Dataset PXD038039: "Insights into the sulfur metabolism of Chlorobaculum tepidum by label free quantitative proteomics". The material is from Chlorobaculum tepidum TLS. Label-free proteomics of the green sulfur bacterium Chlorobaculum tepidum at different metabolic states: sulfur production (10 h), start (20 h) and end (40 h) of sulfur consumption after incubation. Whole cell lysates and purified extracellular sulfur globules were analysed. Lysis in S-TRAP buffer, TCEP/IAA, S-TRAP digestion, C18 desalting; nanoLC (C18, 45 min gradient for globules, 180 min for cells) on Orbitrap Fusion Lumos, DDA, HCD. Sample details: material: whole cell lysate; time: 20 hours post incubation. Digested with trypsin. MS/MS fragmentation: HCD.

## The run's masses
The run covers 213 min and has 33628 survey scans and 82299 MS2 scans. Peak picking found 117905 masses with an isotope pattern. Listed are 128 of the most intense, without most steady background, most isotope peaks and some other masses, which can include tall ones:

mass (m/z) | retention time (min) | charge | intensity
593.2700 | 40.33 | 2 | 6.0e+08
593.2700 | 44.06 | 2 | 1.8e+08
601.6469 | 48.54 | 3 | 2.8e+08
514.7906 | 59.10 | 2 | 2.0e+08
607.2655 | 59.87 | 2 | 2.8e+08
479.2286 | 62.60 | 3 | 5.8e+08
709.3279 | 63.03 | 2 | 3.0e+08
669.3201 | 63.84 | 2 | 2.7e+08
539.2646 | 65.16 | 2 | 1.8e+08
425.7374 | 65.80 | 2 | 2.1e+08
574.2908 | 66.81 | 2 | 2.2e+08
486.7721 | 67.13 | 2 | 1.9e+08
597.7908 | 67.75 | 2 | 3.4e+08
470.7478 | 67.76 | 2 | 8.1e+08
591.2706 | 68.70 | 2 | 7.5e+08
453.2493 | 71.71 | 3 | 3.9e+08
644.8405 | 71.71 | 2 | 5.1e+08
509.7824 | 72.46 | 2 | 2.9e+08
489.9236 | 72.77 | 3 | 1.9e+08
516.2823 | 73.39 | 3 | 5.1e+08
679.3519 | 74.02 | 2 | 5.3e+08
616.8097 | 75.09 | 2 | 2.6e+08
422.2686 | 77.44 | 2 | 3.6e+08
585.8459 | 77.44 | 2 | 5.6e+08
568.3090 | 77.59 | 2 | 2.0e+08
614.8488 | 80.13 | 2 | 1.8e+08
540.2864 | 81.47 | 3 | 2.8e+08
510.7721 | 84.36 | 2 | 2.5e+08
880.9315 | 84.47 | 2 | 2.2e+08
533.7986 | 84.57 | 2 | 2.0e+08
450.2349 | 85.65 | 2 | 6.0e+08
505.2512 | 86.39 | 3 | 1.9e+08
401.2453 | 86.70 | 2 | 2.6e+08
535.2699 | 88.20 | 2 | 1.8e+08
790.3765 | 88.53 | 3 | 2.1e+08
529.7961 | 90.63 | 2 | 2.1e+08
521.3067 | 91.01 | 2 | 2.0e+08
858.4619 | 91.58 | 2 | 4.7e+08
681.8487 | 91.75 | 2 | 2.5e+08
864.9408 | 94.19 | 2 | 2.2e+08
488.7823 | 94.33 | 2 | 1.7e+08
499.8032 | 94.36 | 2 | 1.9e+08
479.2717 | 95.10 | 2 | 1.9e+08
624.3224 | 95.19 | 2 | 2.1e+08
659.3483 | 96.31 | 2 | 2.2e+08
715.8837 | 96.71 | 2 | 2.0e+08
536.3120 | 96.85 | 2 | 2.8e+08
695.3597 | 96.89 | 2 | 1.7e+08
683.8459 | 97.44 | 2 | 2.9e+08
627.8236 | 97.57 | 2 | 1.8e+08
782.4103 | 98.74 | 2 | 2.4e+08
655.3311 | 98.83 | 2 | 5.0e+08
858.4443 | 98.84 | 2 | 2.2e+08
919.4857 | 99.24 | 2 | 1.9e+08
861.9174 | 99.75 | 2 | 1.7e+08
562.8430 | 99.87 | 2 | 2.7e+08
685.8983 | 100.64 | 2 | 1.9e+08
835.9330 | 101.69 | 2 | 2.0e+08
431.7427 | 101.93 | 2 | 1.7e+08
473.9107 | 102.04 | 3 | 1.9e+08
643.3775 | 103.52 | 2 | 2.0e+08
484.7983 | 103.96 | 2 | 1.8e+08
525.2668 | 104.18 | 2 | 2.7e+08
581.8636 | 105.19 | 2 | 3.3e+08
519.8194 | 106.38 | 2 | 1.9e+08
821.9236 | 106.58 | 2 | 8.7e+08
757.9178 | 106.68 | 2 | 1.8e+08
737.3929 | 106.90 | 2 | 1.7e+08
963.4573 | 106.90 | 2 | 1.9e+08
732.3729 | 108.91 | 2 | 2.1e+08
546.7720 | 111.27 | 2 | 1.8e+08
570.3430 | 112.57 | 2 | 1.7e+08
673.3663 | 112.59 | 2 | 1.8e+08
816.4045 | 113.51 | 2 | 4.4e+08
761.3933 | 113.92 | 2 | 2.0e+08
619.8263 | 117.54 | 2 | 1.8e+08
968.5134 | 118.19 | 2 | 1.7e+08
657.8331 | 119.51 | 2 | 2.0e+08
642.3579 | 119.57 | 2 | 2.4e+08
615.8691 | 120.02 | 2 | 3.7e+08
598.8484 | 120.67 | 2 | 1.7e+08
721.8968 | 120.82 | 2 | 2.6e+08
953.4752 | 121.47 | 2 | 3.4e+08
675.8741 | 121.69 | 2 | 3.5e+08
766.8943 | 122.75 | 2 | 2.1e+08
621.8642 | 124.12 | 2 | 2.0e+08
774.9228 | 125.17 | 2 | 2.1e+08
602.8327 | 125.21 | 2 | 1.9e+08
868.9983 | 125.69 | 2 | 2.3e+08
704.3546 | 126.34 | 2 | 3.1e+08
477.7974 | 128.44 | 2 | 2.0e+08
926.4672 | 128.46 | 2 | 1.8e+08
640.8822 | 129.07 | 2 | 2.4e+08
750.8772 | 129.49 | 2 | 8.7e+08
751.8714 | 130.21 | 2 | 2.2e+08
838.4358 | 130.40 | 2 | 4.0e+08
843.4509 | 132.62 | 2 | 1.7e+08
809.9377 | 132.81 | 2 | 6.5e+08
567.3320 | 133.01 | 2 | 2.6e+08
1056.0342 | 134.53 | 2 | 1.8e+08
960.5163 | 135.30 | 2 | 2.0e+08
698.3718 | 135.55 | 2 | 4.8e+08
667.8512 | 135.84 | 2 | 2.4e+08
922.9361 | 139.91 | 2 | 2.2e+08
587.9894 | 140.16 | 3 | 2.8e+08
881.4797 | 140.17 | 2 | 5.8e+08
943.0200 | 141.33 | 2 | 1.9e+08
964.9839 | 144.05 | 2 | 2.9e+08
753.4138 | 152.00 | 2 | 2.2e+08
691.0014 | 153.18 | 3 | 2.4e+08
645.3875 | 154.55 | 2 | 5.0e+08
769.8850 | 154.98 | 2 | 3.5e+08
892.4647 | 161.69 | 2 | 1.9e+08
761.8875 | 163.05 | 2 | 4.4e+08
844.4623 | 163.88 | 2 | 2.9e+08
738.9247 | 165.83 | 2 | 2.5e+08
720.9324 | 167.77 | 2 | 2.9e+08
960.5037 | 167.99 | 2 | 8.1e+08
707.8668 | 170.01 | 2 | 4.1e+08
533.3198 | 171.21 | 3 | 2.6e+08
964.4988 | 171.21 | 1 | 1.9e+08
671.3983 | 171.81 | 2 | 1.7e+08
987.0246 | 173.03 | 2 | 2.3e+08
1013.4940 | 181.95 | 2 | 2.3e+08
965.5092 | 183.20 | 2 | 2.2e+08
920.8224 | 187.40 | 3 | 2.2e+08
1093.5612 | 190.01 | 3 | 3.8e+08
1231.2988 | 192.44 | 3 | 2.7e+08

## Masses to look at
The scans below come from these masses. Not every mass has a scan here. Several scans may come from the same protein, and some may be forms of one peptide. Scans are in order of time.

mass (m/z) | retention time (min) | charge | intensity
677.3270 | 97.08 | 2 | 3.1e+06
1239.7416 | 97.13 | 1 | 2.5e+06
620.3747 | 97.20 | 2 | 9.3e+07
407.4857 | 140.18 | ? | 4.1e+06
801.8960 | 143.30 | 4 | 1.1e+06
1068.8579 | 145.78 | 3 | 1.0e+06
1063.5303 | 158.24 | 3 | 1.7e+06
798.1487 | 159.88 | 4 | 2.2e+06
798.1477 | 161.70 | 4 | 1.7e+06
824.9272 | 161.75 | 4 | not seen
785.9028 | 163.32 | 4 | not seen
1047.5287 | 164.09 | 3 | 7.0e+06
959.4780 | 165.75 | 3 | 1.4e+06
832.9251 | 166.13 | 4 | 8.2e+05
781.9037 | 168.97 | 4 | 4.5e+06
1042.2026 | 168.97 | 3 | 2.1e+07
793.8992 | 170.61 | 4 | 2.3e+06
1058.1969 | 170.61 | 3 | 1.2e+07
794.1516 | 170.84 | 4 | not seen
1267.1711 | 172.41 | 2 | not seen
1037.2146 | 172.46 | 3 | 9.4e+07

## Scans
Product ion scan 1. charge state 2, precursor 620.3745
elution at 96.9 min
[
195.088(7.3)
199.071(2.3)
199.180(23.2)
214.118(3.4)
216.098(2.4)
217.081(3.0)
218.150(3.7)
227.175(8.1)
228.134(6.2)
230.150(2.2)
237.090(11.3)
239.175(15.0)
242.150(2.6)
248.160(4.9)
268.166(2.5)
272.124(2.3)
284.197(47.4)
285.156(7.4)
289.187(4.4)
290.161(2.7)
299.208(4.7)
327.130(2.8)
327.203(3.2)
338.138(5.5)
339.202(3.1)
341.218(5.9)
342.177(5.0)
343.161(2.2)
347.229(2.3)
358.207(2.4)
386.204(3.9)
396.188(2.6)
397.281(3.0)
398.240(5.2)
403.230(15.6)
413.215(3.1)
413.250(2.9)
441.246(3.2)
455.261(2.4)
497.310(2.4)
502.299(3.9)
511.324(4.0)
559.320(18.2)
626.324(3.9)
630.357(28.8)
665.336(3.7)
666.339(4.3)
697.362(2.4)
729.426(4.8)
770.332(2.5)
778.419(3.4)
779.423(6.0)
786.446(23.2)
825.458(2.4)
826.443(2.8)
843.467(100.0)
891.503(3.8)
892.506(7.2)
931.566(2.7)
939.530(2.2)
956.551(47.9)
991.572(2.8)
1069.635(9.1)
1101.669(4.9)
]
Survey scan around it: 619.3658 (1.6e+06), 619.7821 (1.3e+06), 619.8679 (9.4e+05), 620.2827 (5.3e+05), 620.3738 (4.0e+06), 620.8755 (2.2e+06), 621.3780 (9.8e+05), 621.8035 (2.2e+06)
Rank 1: AVIIGGVAGVNAAK
Confidence in the match: 0.99
Source protein: Citrate lyase, subunit2 (CT1088, Q8KDG2)
Matched peaks:
| m/z | ion |
|---|---|
| 199.180 | internal II-CO |
| 214.118 | internal VN |
| 218.150 | y2 |
| 227.175 | internal II |
| 228.134 | internal IGG |
| 284.197 | b3 |
| 285.156 | internal VNA |
| 289.187 | y3 |
| 327.203 | internal IGGV |
| 341.218 | internal IIGG |
| 342.177 | internal AGVN |
| 386.204 | y4-NH3 |
| 397.281 | b4 |
| 403.230 | y4 |
| 502.299 | y5 |
| 511.324 | b6 |
| 559.320 | y6 |
| 630.357 | y7 |
| 729.426 | y8 |
| 786.446 | y9 |
| 826.443 | y10-NH3 |
| 843.467 | y10 |
| 939.530 | y11-NH3 |
| 956.551 | y11 |
| 1069.635 | y12 |
Probably co-isolated: HGITGAQLLVTK (2+), giving b2 195.088, y2 248.160, y3 347.229, b7 665.336, b8 778.419, b9 891.503

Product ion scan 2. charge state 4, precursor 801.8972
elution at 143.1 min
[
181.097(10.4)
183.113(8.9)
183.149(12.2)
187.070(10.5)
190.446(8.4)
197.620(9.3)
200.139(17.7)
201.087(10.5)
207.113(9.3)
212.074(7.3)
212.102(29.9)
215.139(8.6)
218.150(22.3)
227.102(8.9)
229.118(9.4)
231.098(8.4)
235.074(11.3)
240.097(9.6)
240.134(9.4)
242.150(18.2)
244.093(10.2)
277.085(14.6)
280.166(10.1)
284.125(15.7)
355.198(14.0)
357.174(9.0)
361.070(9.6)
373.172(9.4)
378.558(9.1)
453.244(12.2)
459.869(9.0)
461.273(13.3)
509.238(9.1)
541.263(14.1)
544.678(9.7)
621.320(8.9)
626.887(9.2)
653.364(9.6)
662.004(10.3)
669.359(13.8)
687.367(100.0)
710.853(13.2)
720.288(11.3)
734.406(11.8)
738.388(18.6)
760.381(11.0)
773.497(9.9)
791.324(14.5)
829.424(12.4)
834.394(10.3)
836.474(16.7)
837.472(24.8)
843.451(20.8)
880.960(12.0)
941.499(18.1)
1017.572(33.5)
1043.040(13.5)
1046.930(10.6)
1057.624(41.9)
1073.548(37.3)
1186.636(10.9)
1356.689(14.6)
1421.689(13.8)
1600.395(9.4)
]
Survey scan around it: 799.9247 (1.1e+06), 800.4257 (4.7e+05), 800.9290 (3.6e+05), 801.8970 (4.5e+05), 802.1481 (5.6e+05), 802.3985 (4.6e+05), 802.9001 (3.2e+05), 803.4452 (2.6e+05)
Rank 1: ATEAAM[Oxidation]EALESPNIQLVSM[Oxidation]ITEGVPEKDAK
Confidence in the match: 0.90
Source protein: Citrate lyase, subunit2 (CT1088, Q8KDG2)
Matched peaks:
| m/z | ion |
|---|---|
| 200.139 | y2-H2O |
| 218.150 | y2 |
| 284.125 | b3-H2O |
| 355.198 | internal PEK |
| 373.172 | b4 |
| 453.244 | internal PNIQ |
| 461.273 | y4 |
| 541.263 | internal PEKDA |
| 669.359 | y6-H2O |
| 687.367 | y6 |
| 710.853 | y13^2 |
| 720.288 | b7 |
| 760.381 | y14^2 |
| 791.324 | b8 |
| 843.451 | y8 |
| 880.960 | y16^2 |
| 1043.040 | y19^2 |
| 1073.548 | y10 |
| 1186.636 | y11 |

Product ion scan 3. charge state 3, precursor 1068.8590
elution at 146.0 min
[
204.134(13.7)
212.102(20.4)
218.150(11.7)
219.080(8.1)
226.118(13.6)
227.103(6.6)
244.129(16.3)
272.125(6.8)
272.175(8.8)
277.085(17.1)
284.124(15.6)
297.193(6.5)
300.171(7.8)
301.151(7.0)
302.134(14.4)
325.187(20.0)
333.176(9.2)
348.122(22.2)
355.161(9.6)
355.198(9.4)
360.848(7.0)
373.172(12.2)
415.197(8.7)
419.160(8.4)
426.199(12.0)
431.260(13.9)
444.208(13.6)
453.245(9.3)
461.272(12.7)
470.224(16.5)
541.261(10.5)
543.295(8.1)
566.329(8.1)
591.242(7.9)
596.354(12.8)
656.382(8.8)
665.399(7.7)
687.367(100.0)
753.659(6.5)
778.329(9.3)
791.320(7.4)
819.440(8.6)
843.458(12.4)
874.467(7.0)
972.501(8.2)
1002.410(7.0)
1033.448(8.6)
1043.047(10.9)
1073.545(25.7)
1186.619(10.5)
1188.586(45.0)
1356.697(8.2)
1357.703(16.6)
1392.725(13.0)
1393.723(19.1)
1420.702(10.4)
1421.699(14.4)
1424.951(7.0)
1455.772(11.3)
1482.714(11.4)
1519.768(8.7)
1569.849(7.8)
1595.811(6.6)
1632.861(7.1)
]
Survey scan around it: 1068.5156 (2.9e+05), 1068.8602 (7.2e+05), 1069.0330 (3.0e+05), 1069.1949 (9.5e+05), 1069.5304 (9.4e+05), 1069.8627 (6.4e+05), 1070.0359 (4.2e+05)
The same neutral mass as scan 2, at another charge, but 3 min later. Recurring here: that scan's b4, b8, y2, y4, y6, y8, y10 and y19^2.
Rank 1: ATEAAM[Oxidation]EALESPNIQLVSM[Oxidation]ITEGVPEKDAK
Confidence in the match: 0.99
Source protein: Citrate lyase, subunit2 (CT1088, Q8KDG2)
Matched peaks:
| m/z | ion |
|---|---|
| 218.150 | y2 |
| 272.125 | internal EAA |
| 284.124 | b3-H2O |
| 302.134 | b3 |
| 325.187 | internal PNI |
| 333.176 | y3 |
| 348.122 | internal AM[Oxidation]E |
| 355.161 | b4-H2O |
| 355.198 | internal PEK |
| 373.172 | b4 |
| 419.160 | internal EAAM[Oxidation] |
| 426.199 | b5-H2O |
| 444.208 | b5 |
| 453.245 | internal PNIQ |
| 461.272 | y4 |
| 470.224 | internal PEKD |
| 541.261 | internal PEKDA |
| 566.329 | internal PNIQL |
| 591.242 | b6 |
| 665.399 | internal PNIQLV |
| 687.367 | y6 |
| 791.320 | b8 |
| 843.458 | y8 |
| 972.501 | y9 |
| 1033.448 | b10 |
| 1043.047 | y19^2 |
| 1073.545 | y10 |
| 1356.697 | y13-CH4SO |
| 1420.702 | y13 |
| 1421.699 | y13 iso1 |
| 1455.772 | y14-CH4SO |
| 1519.768 | y14 |
| 1632.861 | y15 |

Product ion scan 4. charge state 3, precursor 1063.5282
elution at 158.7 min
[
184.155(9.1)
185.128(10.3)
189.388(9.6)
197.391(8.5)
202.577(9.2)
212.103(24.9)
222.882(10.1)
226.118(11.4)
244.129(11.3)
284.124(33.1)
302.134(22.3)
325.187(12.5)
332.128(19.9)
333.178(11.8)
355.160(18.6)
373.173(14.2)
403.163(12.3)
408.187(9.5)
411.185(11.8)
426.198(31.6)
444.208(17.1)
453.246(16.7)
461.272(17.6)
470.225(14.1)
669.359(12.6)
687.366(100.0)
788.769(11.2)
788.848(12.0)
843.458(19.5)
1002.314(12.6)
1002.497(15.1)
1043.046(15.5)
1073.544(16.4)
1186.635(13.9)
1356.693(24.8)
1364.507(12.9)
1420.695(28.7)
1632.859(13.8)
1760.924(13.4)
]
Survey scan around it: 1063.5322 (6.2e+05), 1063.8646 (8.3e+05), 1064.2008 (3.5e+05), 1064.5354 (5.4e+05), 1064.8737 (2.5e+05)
Relative to scan 3, the neutral mass is about 15.99 Da lighter. Shared peaks include that scan's y3, y4, y6, y8, y10, y13, y15 and y19^2.
Rank 1: ATEAAMEALESPNIQLVSM[Oxidation]ITEGVPEKDAK
Confidence in the match: 0.90
Source protein: Citrate lyase, subunit2 (CT1088, Q8KDG2)
Matched peaks:
| m/z | ion |
|---|---|
| 185.128 | internal AL |
| 212.103 | internal PN |
| 244.129 | internal KD |
| 284.124 | b3-H2O |
| 302.134 | b3 |
| 325.187 | internal PNI |
| 332.128 | internal AME |
| 333.178 | y3 |
| 355.160 | b4-H2O |
| 373.173 | b4 |
| 403.163 | internal EAAM |
| 426.198 | b5-H2O |
| 444.208 | b5 |
| 453.246 | internal PNIQ |
| 461.272 | y4 |
| 470.225 | internal PEKD |
| 669.359 | y6-H2O |
| 687.366 | y6 |
| 843.458 | y8 |
| 1043.046 | y19^2 |
| 1073.544 | y10 |
| 1186.635 | y11 |
| 1356.693 | y13-CH4SO |
| 1420.695 | y13 |
| 1632.859 | y15 |
| 1760.924 | y16 |

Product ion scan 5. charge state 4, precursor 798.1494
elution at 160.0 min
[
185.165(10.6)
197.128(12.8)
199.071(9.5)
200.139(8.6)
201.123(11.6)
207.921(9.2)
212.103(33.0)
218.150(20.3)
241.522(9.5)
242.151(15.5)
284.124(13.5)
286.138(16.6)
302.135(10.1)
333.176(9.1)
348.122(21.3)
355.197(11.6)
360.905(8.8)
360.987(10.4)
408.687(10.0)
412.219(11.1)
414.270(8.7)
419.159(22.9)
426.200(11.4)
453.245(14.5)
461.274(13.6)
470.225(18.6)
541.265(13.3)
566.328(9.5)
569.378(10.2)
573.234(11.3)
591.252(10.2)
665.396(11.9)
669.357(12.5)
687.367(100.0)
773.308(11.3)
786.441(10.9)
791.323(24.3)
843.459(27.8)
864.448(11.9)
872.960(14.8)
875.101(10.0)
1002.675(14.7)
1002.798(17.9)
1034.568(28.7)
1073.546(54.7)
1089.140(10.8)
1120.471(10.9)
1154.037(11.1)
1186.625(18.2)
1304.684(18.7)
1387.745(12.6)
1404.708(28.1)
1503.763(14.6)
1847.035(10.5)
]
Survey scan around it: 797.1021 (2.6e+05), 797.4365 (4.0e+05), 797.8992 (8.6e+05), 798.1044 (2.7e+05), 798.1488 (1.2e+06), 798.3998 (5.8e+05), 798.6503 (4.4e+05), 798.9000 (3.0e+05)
Rank 1: ATEAAM[Oxidation]EALESPNIQLVSMITEGVPEKDAK at M+1
Confidence in the match: 0.98
Source protein: Citrate lyase, subunit2 (CT1088, Q8KDG2)
Matched peaks:
| m/z | ion |
|---|---|
| 197.128 | internal VP |
| 200.139 | y2-H2O |
| 201.123 | y2-NH3 |
| 212.103 | internal PN |
| 218.150 | y2 |
| 242.151 | internal IQ |
| 284.124 | b3-H2O |
| 286.138 | internal EGV |
| 302.135 | b3 |
| 333.176 | y3 |
| 348.122 | internal AM[Oxidation]E |
| 355.197 | internal PEK |
| 412.219 | internal SPNI |
| 419.159 | internal EAAM[Oxidation] |
| 426.200 | b5-H2O |
| 453.245 | internal PNIQ |
| 461.274 | y4 |
| 470.225 | internal PEKD |
| 541.265 | internal PEKDA |
| 566.328 | internal PNIQL |
| 573.234 | b6-H2O |
| 591.252 | b6 |
| 665.396 | internal PNIQLV |
| 669.357 | y6-H2O |
| 687.367 | y6 |
| 773.308 | b8-H2O |
| 786.441 | y7 |
| 791.323 | b8 |
| 843.459 | y8 |
| 864.448 | y16-NH3^2 |
| 872.960 | y16^2 |
| 1073.546 | y10 |
| 1120.471 | b11 |
| 1186.625 | y11 |
| 1404.708 | y13 |
| 1503.763 | y14 |

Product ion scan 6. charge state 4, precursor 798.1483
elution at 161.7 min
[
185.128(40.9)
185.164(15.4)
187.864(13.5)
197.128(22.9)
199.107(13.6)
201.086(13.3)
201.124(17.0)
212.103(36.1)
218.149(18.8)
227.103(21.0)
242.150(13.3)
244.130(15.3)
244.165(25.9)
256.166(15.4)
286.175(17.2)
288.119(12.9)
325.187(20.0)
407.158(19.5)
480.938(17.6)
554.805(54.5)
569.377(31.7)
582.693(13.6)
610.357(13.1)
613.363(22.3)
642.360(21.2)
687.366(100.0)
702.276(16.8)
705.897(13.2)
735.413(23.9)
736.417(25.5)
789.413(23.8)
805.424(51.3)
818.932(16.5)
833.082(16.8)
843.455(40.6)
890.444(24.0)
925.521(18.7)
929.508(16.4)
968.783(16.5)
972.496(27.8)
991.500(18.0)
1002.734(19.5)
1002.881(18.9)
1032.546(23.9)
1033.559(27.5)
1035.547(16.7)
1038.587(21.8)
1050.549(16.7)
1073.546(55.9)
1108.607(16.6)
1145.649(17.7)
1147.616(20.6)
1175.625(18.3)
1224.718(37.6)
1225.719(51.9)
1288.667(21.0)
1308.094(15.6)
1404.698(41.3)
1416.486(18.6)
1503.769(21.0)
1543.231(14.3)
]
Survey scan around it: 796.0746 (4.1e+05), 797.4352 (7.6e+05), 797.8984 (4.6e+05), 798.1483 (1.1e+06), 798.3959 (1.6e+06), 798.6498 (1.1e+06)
Rank 1: ATEAAM[Oxidation]EALESPNIQLVSMITEGVPEKDAK at M+1
Confidence in the match: 0.80
Other contenders: ATEAAM[Oxidation]EALESPN[Deamidated]IQLVSMITEGVPEKDAK (confidence 0.05)
The 1 Da shift has two readings: isotope or deamidation.
Source protein: Citrate lyase, subunit2 (CT1088, Q8KDG2)
Matched peaks, taking the likeliest candidate:
| m/z | ion |
|---|---|
| 201.124 | y2-NH3 |
| 218.149 | y2 |
| 288.119 | internal TEG |
| 325.187 | internal PNI |
| 687.366 | y6 |
| 702.276 | b7-H2O |
| 843.455 | y8 |
| 929.508 | y17^2 |
| 972.496 | y9 |
| 1073.546 | y10 |
| 1404.698 | y13 |
| 1503.769 | y14 |

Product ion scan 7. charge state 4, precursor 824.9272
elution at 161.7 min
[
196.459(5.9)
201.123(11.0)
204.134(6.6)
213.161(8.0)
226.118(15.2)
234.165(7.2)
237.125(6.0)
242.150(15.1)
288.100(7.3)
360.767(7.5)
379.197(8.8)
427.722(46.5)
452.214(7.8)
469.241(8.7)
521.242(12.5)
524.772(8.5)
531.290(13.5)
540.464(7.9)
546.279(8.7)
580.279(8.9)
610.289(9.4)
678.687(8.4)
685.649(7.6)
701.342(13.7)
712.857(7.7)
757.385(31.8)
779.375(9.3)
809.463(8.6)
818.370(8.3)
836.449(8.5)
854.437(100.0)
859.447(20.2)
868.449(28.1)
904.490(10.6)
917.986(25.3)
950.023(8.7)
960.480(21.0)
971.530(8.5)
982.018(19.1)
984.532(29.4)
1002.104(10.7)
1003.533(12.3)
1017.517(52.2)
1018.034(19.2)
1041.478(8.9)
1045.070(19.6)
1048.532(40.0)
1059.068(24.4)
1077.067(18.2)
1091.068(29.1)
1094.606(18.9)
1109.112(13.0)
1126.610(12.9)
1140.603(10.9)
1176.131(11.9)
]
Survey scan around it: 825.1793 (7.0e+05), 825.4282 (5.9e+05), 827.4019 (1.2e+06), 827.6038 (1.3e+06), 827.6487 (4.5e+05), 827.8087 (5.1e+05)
Rank 1: RM[Oxidation]AQFDYLINRPLTVQAFVYPPEAGQQK
Confidence in the match: 0.90
Source protein: Citrate lyase, subunit2 (CT1088, Q8KDG2)
Matched peaks:
| m/z | ion |
|---|---|
| 201.123 | internal TV |
| 379.197 | y7^2 |
| 427.722 | y8^2 |
| 452.214 | internal PPEAG |
| 521.242 | b8^2 |
| 531.290 | y5 |
| 678.687 | b17^3 |
| 701.342 | b6-CH4SO |
| 712.857 | b11^2 |
| 757.385 | y7 |
| 854.437 | y8 |
| 859.447 | b14-H2O^2 |
| 868.449 | b14^2 |
| 917.986 | b15^2 |
| 982.018 | b16^2 |
| 1017.517 | y9 |
| 1041.478 | b8 |
| 1091.068 | b18^2 |
| 1140.603 | b19^2 |
| 1176.131 | y21-H2O^2 |

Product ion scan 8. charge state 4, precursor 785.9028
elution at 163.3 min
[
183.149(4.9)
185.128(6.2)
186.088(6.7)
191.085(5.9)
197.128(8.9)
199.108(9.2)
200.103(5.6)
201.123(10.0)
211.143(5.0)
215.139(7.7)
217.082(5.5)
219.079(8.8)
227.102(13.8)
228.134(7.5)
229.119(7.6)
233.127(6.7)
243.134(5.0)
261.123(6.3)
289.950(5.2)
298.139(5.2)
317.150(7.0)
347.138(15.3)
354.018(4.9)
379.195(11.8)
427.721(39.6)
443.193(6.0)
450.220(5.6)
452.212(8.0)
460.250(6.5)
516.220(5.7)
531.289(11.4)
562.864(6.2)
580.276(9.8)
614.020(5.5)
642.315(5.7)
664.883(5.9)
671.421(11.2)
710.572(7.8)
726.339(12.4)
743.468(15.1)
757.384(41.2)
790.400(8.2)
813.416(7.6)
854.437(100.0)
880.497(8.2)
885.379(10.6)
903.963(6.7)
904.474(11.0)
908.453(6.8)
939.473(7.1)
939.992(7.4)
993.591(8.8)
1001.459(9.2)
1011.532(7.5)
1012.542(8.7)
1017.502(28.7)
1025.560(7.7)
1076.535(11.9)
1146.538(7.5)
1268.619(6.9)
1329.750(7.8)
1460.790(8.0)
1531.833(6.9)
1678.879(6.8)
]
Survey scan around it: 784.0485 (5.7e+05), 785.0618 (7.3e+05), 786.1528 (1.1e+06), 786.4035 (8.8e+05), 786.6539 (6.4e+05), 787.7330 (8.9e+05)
Compared with scan 7, this peptide measures about 156.10 Da lighter. Recurring here: scan 7's y5, y7, y7^2, y8, y8^2 and y9. Shifted by that mass, divided by the ion's charge: scan 7's b8 to 885.379 (b7 here), b14^2 to 790.400 (b13^2 here), b16^2 to 903.963 (b15^2 here).
Rank 1: M[Oxidation]AQFDYLINRPLTVQAFVYPPEAGQQK
Confidence in the match: 0.99
Source protein: Citrate lyase, subunit2 (CT1088, Q8KDG2)
Matched peaks:
| m/z | ion |
|---|---|
| 183.149 | internal PL-CO |
| 186.088 | internal GQ |
| 191.085 | a2 |
| 197.128 | internal LT-H2O |
| 199.108 | internal PE-CO |
| 200.103 | internal AQ |
| 201.123 | internal TV |
| 211.143 | internal PL |
| 215.139 | internal LT |
| 219.079 | b2 |
| 227.102 | internal PE |
| 228.134 | internal IN |
| 233.127 | internal YP-CO |
| 261.123 | internal YP |
| 298.139 | internal PEA |
| 347.138 | b3 |
| 379.195 | y7^2 |
| 427.721 | y8^2 |
| 452.212 | internal PPEAG |
| 460.250 | y4 |
| 531.289 | y5 |
| 580.276 | internal PPEAGQ |
| 642.315 | y6-H2O |
| 757.384 | y7 |
| 790.400 | b13^2 |
| 854.437 | y8 |
| 885.379 | b7 |
| 903.963 | b15^2 |
| 939.473 | b16^2 |
| 1017.502 | y9 |
| 1268.619 | b10 |
| 1678.879 | b14 |

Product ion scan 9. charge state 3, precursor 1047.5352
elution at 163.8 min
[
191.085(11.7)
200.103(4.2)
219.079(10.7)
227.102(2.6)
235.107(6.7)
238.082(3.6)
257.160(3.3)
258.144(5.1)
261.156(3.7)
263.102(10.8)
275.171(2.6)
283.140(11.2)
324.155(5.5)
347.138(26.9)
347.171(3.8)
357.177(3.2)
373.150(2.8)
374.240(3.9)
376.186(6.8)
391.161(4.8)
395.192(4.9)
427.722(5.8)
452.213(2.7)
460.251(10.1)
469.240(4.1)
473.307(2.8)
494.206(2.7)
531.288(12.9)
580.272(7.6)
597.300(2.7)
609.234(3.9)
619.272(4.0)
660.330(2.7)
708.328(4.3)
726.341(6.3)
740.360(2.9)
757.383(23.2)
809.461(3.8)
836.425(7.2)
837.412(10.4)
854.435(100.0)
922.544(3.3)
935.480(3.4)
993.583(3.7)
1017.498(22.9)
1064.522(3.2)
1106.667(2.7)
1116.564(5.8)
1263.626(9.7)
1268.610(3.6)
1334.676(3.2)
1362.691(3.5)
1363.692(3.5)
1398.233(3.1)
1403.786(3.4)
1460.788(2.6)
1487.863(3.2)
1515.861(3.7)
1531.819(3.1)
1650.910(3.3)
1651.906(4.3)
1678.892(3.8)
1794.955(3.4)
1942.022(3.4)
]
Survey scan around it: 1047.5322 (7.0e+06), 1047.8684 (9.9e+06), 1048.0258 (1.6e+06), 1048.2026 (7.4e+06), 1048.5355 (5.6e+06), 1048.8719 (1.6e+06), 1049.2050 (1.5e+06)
Same neutral mass as scan 8, at another charge. Shared peaks include that scan's b3, b10, y4, y5, y7, y8, y8^2 and y9.
Rank 1: M[Oxidation]AQFDYLINRPLTVQAFVYPPEAGQQK
Confidence in the match: 0.99
Source protein: Citrate lyase, subunit2 (CT1088, Q8KDG2)
Matched peaks:
| m/z | ion |
|---|---|
| 191.085 | a2 |
| 200.103 | internal AQ |
| 219.079 | b2 |
| 227.102 | internal PE |
| 257.160 | y2-H2O |
| 258.144 | y2-NH3 |
| 275.171 | y2 |
| 283.140 | b3-CH4SO |
| 324.155 | internal PPE |
| 347.138 | b3 |
| 347.171 | internal AQF |
| 391.161 | internal QFD |
| 395.192 | internal PPEA |
| 427.722 | y8^2 |
| 452.213 | internal PPEAG |
| 460.251 | y4 |
| 494.206 | b4 |
| 531.288 | y5 |
| 580.272 | internal PPEAGQ |
| 609.234 | b5 |
| 660.330 | y6 |
| 740.360 | y7-NH3 |
| 757.383 | y7 |
| 836.425 | y8-H2O |
| 837.412 | y8-NH3 |
| 854.435 | y8 |
| 1017.498 | y9 |
| 1116.564 | y10 |
| 1263.626 | y11 |
| 1268.610 | b10 |
| 1334.676 | y12 |
Probably co-isolated: DFLAGDIVAQEGEFEVLNK (2+), giving y2 261.156, b2 263.102, y3 374.240, b3 376.186, y4 473.307, b6 619.272, y8 935.480, y9 1064.522, y12 1362.691

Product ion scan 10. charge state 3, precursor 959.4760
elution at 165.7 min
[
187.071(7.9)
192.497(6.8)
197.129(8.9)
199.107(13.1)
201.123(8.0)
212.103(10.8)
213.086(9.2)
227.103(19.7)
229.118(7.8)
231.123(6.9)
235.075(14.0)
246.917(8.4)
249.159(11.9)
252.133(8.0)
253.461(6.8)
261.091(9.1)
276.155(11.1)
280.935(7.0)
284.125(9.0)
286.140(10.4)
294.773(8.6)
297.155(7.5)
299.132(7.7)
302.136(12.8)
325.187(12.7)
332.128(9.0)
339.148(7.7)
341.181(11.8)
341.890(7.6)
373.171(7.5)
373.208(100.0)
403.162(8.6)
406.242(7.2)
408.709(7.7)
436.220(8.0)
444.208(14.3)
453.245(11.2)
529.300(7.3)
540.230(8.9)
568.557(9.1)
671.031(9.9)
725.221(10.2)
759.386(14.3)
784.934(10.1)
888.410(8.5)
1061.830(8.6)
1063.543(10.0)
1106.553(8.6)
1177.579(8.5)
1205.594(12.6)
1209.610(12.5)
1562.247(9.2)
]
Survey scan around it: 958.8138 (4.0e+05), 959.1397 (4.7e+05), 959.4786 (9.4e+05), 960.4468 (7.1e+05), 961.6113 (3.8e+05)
Rank 1: ATEAAMEALESPNIQLVSM[Oxidation]ITEGVPEK at M+2
Confidence in the match: 0.85
Source protein: Citrate lyase, subunit2 (CT1088, Q8KDG2)
Matched peaks:
| m/z | ion |
|---|---|
| 276.155 | y2 |
| 284.125 | b3-H2O |
| 286.140 | internal EGV |
| 299.132 | internal SPN |
| 302.136 | b3 |
| 325.187 | internal PNI |
| 332.128 | internal AME |
| 373.171 | b4 |
| 373.208 | y3 |
| 403.162 | internal EAAM |
| 444.208 | b5 |
| 453.245 | internal PNIQ |
| 529.300 | y5 |
| 759.386 | y7 |
| 888.410 | b9 |
| 1106.553 | y10 |
| 1205.594 | y11 |

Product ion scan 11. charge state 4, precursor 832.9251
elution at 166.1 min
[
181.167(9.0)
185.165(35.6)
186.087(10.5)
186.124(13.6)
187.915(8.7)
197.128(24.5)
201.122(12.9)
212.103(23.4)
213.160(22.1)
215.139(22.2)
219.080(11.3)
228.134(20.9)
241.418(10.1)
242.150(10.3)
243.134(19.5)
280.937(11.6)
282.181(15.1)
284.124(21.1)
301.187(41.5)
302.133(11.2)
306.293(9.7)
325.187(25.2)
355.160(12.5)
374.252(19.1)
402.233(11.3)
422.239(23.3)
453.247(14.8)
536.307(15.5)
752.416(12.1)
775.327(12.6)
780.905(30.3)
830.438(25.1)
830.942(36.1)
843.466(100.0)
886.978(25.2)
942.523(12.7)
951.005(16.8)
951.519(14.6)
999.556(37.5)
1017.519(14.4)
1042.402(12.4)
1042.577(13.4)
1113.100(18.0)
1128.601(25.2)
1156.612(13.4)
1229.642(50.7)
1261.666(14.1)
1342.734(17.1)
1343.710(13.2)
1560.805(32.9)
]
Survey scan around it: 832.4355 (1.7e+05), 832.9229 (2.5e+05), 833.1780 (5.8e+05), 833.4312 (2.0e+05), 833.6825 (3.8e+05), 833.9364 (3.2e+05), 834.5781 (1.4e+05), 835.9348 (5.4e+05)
Compared with scan 4, the neutral mass is about 140.11 Da heavier. Recurring here: scan 4's b3. Shifted by that mass, divided by the ion's charge: that scan's y13 to 1560.805 (y14 here), y19^2 to 1113.100 (y20^2 here).
Rank 1: ATEAAMEALESPNIQLVSMITEGVPEKDAKR
Confidence in the match: 0.99
Source protein: Citrate lyase, subunit2 (CT1088, Q8KDG2)
Matched peaks:
| m/z | ion |
|---|---|
| 185.165 | internal LV-CO |
| 197.128 | internal VP |
| 212.103 | internal PN |
| 213.160 | internal LV |
| 215.139 | internal IT |
| 219.080 | internal SM |
| 228.134 | internal NI |
| 242.150 | internal IQ |
| 243.134 | internal LE |
| 284.124 | b3-H2O |
| 302.133 | b3 |
| 325.187 | internal PNI |
| 355.160 | b4-H2O |
| 374.252 | y3 |
| 422.239 | y7^2 |
| 453.247 | internal PNIQ |
| 775.327 | b8 |
| 780.905 | y14^2 |
| 830.438 | y15^2 |
| 830.942 | y15^2 iso1 |
| 843.466 | y7 |
| 886.978 | y16^2 |
| 942.523 | y8 |
| 951.005 | y17^2 |
| 999.556 | y9 |
| 1113.100 | y20^2 |
| 1128.601 | y10 |
| 1156.612 | y21^2 |
| 1229.642 | y11 |
| 1342.734 | y12 |
| 1560.805 | y14 |

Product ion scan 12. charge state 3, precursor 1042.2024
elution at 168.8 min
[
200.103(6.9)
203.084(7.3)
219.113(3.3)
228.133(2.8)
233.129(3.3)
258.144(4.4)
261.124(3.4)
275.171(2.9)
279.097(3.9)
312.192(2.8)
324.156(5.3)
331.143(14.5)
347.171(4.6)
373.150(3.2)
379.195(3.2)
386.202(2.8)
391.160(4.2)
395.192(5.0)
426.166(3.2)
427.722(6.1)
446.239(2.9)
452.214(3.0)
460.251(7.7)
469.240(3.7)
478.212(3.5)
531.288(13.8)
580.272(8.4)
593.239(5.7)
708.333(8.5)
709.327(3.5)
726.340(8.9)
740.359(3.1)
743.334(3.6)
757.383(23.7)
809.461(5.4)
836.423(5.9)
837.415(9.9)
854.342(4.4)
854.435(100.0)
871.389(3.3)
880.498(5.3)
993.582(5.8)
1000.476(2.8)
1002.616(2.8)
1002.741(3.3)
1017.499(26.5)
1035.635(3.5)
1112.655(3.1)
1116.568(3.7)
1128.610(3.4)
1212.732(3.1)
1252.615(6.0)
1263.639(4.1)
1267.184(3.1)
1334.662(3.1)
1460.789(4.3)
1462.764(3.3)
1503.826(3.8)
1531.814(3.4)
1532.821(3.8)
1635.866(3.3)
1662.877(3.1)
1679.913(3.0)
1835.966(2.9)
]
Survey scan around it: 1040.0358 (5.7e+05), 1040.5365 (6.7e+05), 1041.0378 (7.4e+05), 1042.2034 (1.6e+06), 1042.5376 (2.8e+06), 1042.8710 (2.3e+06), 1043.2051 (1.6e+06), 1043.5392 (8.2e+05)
Compared with scan 8, the neutral mass is about 16.00 Da lighter. The peaks in common include scan 8's y4, y5, y7, y7^2, y8, y8^2 and y9. Shifted by that mass: that scan's b2 to 203.084, b3 to 331.143, b10 to 1252.615, b14 to 1662.877.
Rank 1: MAQFDYLINRPLTVQAFVYPPEAGQQK
Confidence in the match: 0.99
Source protein: Citrate lyase, subunit2 (CT1088, Q8KDG2)
Matched peaks:
| m/z | ion |
|---|---|
| 200.103 | internal AQ |
| 203.084 | b2 |
| 219.113 | internal AF |
| 228.133 | internal IN |
| 233.129 | internal YP-CO |
| 258.144 | y2-NH3 |
| 261.124 | internal YP |
| 275.171 | y2 |
| 279.097 | internal DY |
| 312.192 | internal PLT |
| 324.156 | internal PPE |
| 331.143 | b3 |
| 347.171 | internal AQF |
| 379.195 | y7^2 |
| 386.202 | y3-NH3 |
| 391.160 | internal QFD |
| 395.192 | internal PPEA |
| 426.166 | internal FDY |
| 427.722 | y8^2 |
| 446.239 | internal VQAF |
| 452.214 | internal PPEAG |
| 460.251 | y4 |
| 478.212 | b4 |
| 531.288 | y5 |
| 580.272 | internal PPEAGQ |
| 593.239 | b5 |
| 740.359 | y7-NH3 |
| 757.383 | y7 |
| 836.423 | y8-H2O |
| 837.415 | y8-NH3 |
| 854.435 | y8 |
| 1000.476 | y9-NH3 |
| 1017.499 | y9 |
| 1116.568 | y10 |
| 1128.610 | y20^2 |
| 1252.615 | b10 |
| 1263.639 | y11 |
| 1334.662 | y12 |
| 1662.877 | b14 |

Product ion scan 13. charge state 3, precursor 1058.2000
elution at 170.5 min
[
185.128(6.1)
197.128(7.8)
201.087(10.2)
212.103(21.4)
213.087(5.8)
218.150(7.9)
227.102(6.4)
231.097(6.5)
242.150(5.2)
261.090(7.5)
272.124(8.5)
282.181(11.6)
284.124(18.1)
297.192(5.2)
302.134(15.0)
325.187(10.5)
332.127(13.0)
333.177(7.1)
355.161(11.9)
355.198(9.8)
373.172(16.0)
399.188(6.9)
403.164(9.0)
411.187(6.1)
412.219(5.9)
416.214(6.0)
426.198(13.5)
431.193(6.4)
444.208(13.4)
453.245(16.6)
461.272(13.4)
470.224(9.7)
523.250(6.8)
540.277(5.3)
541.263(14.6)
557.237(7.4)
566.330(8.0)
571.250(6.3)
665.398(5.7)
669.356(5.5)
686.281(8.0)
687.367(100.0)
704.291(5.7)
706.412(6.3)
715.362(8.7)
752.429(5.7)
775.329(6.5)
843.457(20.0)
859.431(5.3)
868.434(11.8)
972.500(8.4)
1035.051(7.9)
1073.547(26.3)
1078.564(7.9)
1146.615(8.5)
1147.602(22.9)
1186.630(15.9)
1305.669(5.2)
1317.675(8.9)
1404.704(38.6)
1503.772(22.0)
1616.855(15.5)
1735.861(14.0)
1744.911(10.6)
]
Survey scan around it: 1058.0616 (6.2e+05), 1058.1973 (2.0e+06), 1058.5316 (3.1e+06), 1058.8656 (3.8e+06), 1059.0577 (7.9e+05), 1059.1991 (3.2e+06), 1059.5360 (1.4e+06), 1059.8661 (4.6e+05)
Against scan 4, the neutral mass is about 15.98 Da lighter. Shared peaks include that scan's b4, b5, y3, y4, y6, y8, y10 and y11. Moved by the same mass, divided by the ion's charge: that scan's y13 to 1404.704, y15 to 1616.855, y16 to 1744.911, y19^2 to 1035.051.
Rank 1: ATEAAMEALESPNIQLVSMITEGVPEKDAK
Confidence in the match: 0.99
Source protein: Citrate lyase, subunit2 (CT1088, Q8KDG2)
Matched peaks:
| m/z | ion |
|---|---|
| 185.128 | internal AL |
| 197.128 | internal VP |
| 201.087 | internal EA |
| 212.103 | internal PN |
| 213.087 | internal TE-H2O |
| 218.150 | y2 |
| 227.102 | internal PE |
| 231.097 | internal TE |
| 242.150 | internal IQ |
| 261.090 | internal ME |
| 272.124 | internal EAA |
| 284.124 | b3-H2O |
| 302.134 | b3 |
| 325.187 | internal PNI |
| 332.127 | internal AME |
| 333.177 | y3 |
| 355.161 | b4-H2O |
| 355.198 | internal PEK |
| 373.172 | b4 |
| 403.164 | internal EAAM |
| 412.219 | internal SPNI |
| 416.214 | a5 |
| 426.198 | b5-H2O |
| 444.208 | b5 |
| 453.245 | internal PNIQ |
| 461.272 | y4 |
| 470.224 | internal PEKD |
| 541.263 | internal PEKDA |
| 557.237 | b6-H2O |
| 566.330 | internal PNIQL |
| 665.398 | internal PNIQLV |
| 669.356 | y6-H2O |
| 686.281 | b7-H2O |
| 687.367 | y6 |
| 704.291 | b7 |
| 775.329 | b8 |
| 843.457 | y8 |
| 972.500 | y9 |
| 1035.051 | y19^2 |
| 1073.547 | y10 |
| 1078.564 | y20^2 |
| 1186.630 | y11 |
| 1317.675 | y12 |
| 1404.704 | y13 |
| 1503.772 | y14 |
| 1616.855 | y15 |
| 1744.911 | y16 |

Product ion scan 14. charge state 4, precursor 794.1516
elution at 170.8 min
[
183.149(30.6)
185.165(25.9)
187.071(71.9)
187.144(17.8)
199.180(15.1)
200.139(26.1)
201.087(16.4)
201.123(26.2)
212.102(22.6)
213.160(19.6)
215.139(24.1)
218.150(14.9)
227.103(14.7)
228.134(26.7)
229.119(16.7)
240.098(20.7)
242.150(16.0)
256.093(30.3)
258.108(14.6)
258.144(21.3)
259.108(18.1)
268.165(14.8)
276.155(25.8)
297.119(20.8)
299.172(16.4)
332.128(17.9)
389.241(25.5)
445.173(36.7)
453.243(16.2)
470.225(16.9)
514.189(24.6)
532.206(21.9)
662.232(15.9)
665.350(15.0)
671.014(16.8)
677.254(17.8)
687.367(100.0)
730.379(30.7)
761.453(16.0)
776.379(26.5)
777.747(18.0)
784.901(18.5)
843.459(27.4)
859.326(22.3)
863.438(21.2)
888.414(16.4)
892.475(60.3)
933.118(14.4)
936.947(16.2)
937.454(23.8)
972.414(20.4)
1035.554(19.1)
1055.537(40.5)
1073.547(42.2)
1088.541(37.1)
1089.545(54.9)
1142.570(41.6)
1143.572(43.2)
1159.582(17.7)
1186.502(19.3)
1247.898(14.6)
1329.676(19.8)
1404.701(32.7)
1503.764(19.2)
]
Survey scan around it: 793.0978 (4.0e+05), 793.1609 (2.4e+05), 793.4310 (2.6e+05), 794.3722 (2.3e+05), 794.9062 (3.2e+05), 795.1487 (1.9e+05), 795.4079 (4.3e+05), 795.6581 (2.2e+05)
Rank 1: ATEAAMEALESPNIQLVSMITEGVPEKDAK at M+1
Confidence in the match: 0.45
Other contenders: ATEAAMEALESPN[Deamidated]IQLVSMITEGVPEKDAK (confidence 0.10)
The 1 Da shift has two readings: isotope or deamidation.
Source protein: Citrate lyase, subunit2 (CT1088, Q8KDG2), if the peptide is right
Matched peaks, taking the likeliest candidate:
| m/z | ion |
|---|---|
| 200.139 | y2-H2O |
| 201.123 | y2-NH3 |
| 218.150 | y2 |
| 687.367 | y6 |
| 843.459 | y8 |
| 888.414 | b9 |
| 1055.537 | y10-H2O |
| 1073.547 | y10 |
| 1404.701 | y13 |
| 1503.764 | y14 |

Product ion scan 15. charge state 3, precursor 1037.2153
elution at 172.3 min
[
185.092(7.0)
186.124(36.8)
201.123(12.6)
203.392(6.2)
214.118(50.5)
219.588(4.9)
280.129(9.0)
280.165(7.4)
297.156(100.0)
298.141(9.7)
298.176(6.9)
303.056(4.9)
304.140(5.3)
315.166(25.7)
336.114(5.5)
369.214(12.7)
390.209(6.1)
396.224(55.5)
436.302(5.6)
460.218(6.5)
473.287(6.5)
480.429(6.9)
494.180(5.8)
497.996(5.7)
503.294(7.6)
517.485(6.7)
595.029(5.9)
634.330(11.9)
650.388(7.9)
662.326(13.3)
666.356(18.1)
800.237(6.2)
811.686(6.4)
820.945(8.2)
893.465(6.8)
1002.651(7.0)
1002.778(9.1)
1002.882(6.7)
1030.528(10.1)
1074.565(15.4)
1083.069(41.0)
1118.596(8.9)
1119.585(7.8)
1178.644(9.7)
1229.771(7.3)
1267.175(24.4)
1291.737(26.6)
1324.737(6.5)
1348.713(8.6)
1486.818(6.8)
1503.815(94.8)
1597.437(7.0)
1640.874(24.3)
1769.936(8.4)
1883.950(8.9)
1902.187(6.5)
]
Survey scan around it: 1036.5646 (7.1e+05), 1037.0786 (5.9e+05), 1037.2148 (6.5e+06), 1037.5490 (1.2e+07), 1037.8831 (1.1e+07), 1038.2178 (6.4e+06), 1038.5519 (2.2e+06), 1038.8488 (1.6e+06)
Rank 1: NVTVYPSLAPALNEHPDINTALIYLGASR
Confidence in the match: 0.99
Source protein: Citrate lyase, subunit2 (CT1088, Q8KDG2)
Matched peaks:
| m/z | ion |
|---|---|
| 185.092 | internal PS |
| 186.124 | a2 |
| 201.123 | internal VT |
| 214.118 | b2 |
| 280.165 | internal PSL-H2O |
| 297.156 | b3-H2O |
| 298.141 | b3-NH3 |
| 298.176 | internal PSL |
| 315.166 | b3 |
| 369.214 | internal PSLA |
| 390.209 | y4 |
| 396.224 | b4-H2O |
| 503.294 | y5 |
| 662.326 | internal PALNEH |
| 666.356 | y6 |
| 820.945 | y15^2 |
| 1074.565 | y20-NH3^2 |
| 1083.069 | y20^2 |
| 1118.596 | y21^2 |
| 1178.644 | y11 |
| 1267.175 | y24^2 |
| 1291.737 | y12 |
| 1348.713 | y25^2 |
| 1503.815 | y14 |
| 1640.874 | y15 |
| 1883.950 | y17 |

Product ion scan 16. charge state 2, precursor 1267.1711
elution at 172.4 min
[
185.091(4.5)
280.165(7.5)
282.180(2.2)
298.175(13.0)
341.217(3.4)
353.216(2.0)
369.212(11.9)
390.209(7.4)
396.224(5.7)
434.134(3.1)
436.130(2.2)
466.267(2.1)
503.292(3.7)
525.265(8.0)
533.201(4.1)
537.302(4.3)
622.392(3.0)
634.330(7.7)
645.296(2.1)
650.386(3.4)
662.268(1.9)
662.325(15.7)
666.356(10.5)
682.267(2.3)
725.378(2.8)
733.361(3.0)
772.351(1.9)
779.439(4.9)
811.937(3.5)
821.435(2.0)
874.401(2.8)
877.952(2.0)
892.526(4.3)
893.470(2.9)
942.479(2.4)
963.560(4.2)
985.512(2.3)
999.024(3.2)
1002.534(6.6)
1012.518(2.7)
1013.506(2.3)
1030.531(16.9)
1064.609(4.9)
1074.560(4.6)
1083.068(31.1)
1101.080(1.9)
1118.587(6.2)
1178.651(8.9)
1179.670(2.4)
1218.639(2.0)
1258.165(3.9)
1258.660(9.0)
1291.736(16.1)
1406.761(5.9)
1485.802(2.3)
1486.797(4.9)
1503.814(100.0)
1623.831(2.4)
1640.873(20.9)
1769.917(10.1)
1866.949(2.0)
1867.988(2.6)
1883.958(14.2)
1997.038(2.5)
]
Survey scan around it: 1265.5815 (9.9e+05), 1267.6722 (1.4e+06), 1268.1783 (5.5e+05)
Compared with scan 15, the neutral mass is about 576.30 Da lighter. Shared peaks include scan 15's y6, y11, y12, y14, y15, y17, y20^2 and y21^2.
Rank 1: PSLAPALNEHPDINTALIYLGASR
Confidence in the match: 0.99
Source protein: Citrate lyase, subunit2 (CT1088, Q8KDG2)
Matched peaks:
| m/z | ion |
|---|---|
| 185.091 | b2 |
| 280.165 | b3-H2O |
| 282.180 | internal LAP |
| 298.175 | b3 |
| 341.217 | a4 |
| 353.216 | internal LAPA |
| 369.212 | b4 |
| 390.209 | y4 |
| 396.224 | internal PALN |
| 466.267 | b5 |
| 503.292 | y5 |
| 525.265 | internal PALNE |
| 537.302 | b6 |
| 622.392 | a7 |
| 650.386 | b7 |
| 662.325 | internal PALNEH |
| 666.356 | y6 |
| 779.439 | y7 |
| 811.937 | y15-H2O^2 |
| 877.952 | b17^2 |
| 892.526 | y8 |
| 893.470 | b9 |
| 942.479 | y17^2 |
| 963.560 | y9 |
| 999.024 | y18^2 |
| 1002.534 | a10 |
| 1012.518 | b10-H2O |
| 1013.506 | b10-NH3 |
| 1030.531 | b10 |
| 1064.609 | y10 |
| 1074.560 | y20-NH3^2 |
| 1083.068 | y20^2 |
| 1101.080 | b21^2 |
| 1118.587 | y21^2 |
| 1178.651 | y11 |
| 1218.639 | y23^2 |
| 1258.165 | precursor-H2O^2 |
| 1258.660 | precursor-NH3^2 |
| 1291.736 | y12 |
| 1406.761 | y13 |
| 1485.802 | y14-H2O |
| 1486.797 | y14-NH3 |
| 1503.814 | y14 |
| 1640.873 | y15 |
| 1769.917 | y16 |
| 1867.988 | b18 |
| 1883.958 | y17 |
| 1997.038 | y18 |

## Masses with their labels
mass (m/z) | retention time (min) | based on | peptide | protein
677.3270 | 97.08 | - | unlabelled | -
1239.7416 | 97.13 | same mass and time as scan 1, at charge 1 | AVIIGGVAGVNAAK | Citrate lyase, subunit2 (Q8KDG2)
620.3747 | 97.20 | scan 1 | AVIIGGVAGVNAAK | Citrate lyase, subunit2 (Q8KDG2)
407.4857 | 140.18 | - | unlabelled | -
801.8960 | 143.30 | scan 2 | ATEAAM[Oxidation]EALESPNIQLVSM[Oxidation]ITEGVPEKDAK | Citrate lyase, subunit2 (Q8KDG2)
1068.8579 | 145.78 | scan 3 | ATEAAM[Oxidation]EALESPNIQLVSM[Oxidation]ITEGVPEKDAK | Citrate lyase, subunit2 (Q8KDG2)
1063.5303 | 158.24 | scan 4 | ATEAAMEALESPNIQLVSM[Oxidation]ITEGVPEKDAK | Citrate lyase, subunit2 (Q8KDG2)
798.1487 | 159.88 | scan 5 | ATEAAM[Oxidation]EALESPNIQLVSMITEGVPEKDAK at M+1 | Citrate lyase, subunit2 (Q8KDG2)
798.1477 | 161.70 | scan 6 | ATEAAM[Oxidation]EALESPNIQLVSMITEGVPEKDAK at M+1 (uncertain) | Citrate lyase, subunit2 (Q8KDG2)
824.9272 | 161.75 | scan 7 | RM[Oxidation]AQFDYLINRPLTVQAFVYPPEAGQQK | Citrate lyase, subunit2 (Q8KDG2)
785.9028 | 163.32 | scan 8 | M[Oxidation]AQFDYLINRPLTVQAFVYPPEAGQQK | Citrate lyase, subunit2 (Q8KDG2)
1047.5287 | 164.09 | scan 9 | M[Oxidation]AQFDYLINRPLTVQAFVYPPEAGQQK | Citrate lyase, subunit2 (Q8KDG2)
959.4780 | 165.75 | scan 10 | ATEAAMEALESPNIQLVSM[Oxidation]ITEGVPEK at M+2 | Citrate lyase, subunit2 (Q8KDG2)
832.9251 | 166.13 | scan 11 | ATEAAMEALESPNIQLVSMITEGVPEKDAKR | Citrate lyase, subunit2 (Q8KDG2)
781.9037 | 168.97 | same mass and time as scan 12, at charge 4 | MAQFDYLINRPLTVQAFVYPPEAGQQK | Citrate lyase, subunit2 (Q8KDG2)
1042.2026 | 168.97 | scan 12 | MAQFDYLINRPLTVQAFVYPPEAGQQK | Citrate lyase, subunit2 (Q8KDG2)
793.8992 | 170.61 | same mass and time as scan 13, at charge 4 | ATEAAMEALESPNIQLVSMITEGVPEKDAK | Citrate lyase, subunit2 (Q8KDG2)
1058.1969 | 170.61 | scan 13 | ATEAAMEALESPNIQLVSMITEGVPEKDAK | Citrate lyase, subunit2 (Q8KDG2)
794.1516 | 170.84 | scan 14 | ATEAAMEALESPNIQLVSMITEGVPEKDAK at M+1 (only a guess) | Citrate lyase, subunit2 (Q8KDG2), if the peptide is right
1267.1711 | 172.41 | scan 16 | PSLAPALNEHPDINTALIYLGASR | Citrate lyase, subunit2 (Q8KDG2)
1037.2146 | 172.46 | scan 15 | NVTVYPSLAPALNEHPDINTALIYLGASR | Citrate lyase, subunit2 (Q8KDG2)

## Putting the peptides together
- Scans 1, 2, 3, 4, 5, 6, 7, 8, 9, 10, 11, 12, 13, 15 and 16: 8 peptides of Citrate lyase, subunit2 (CT1088, Q8KDG2). These scans cover residues 11-52 and 62-121 of its 610 residues. Scan 14 may belong here too.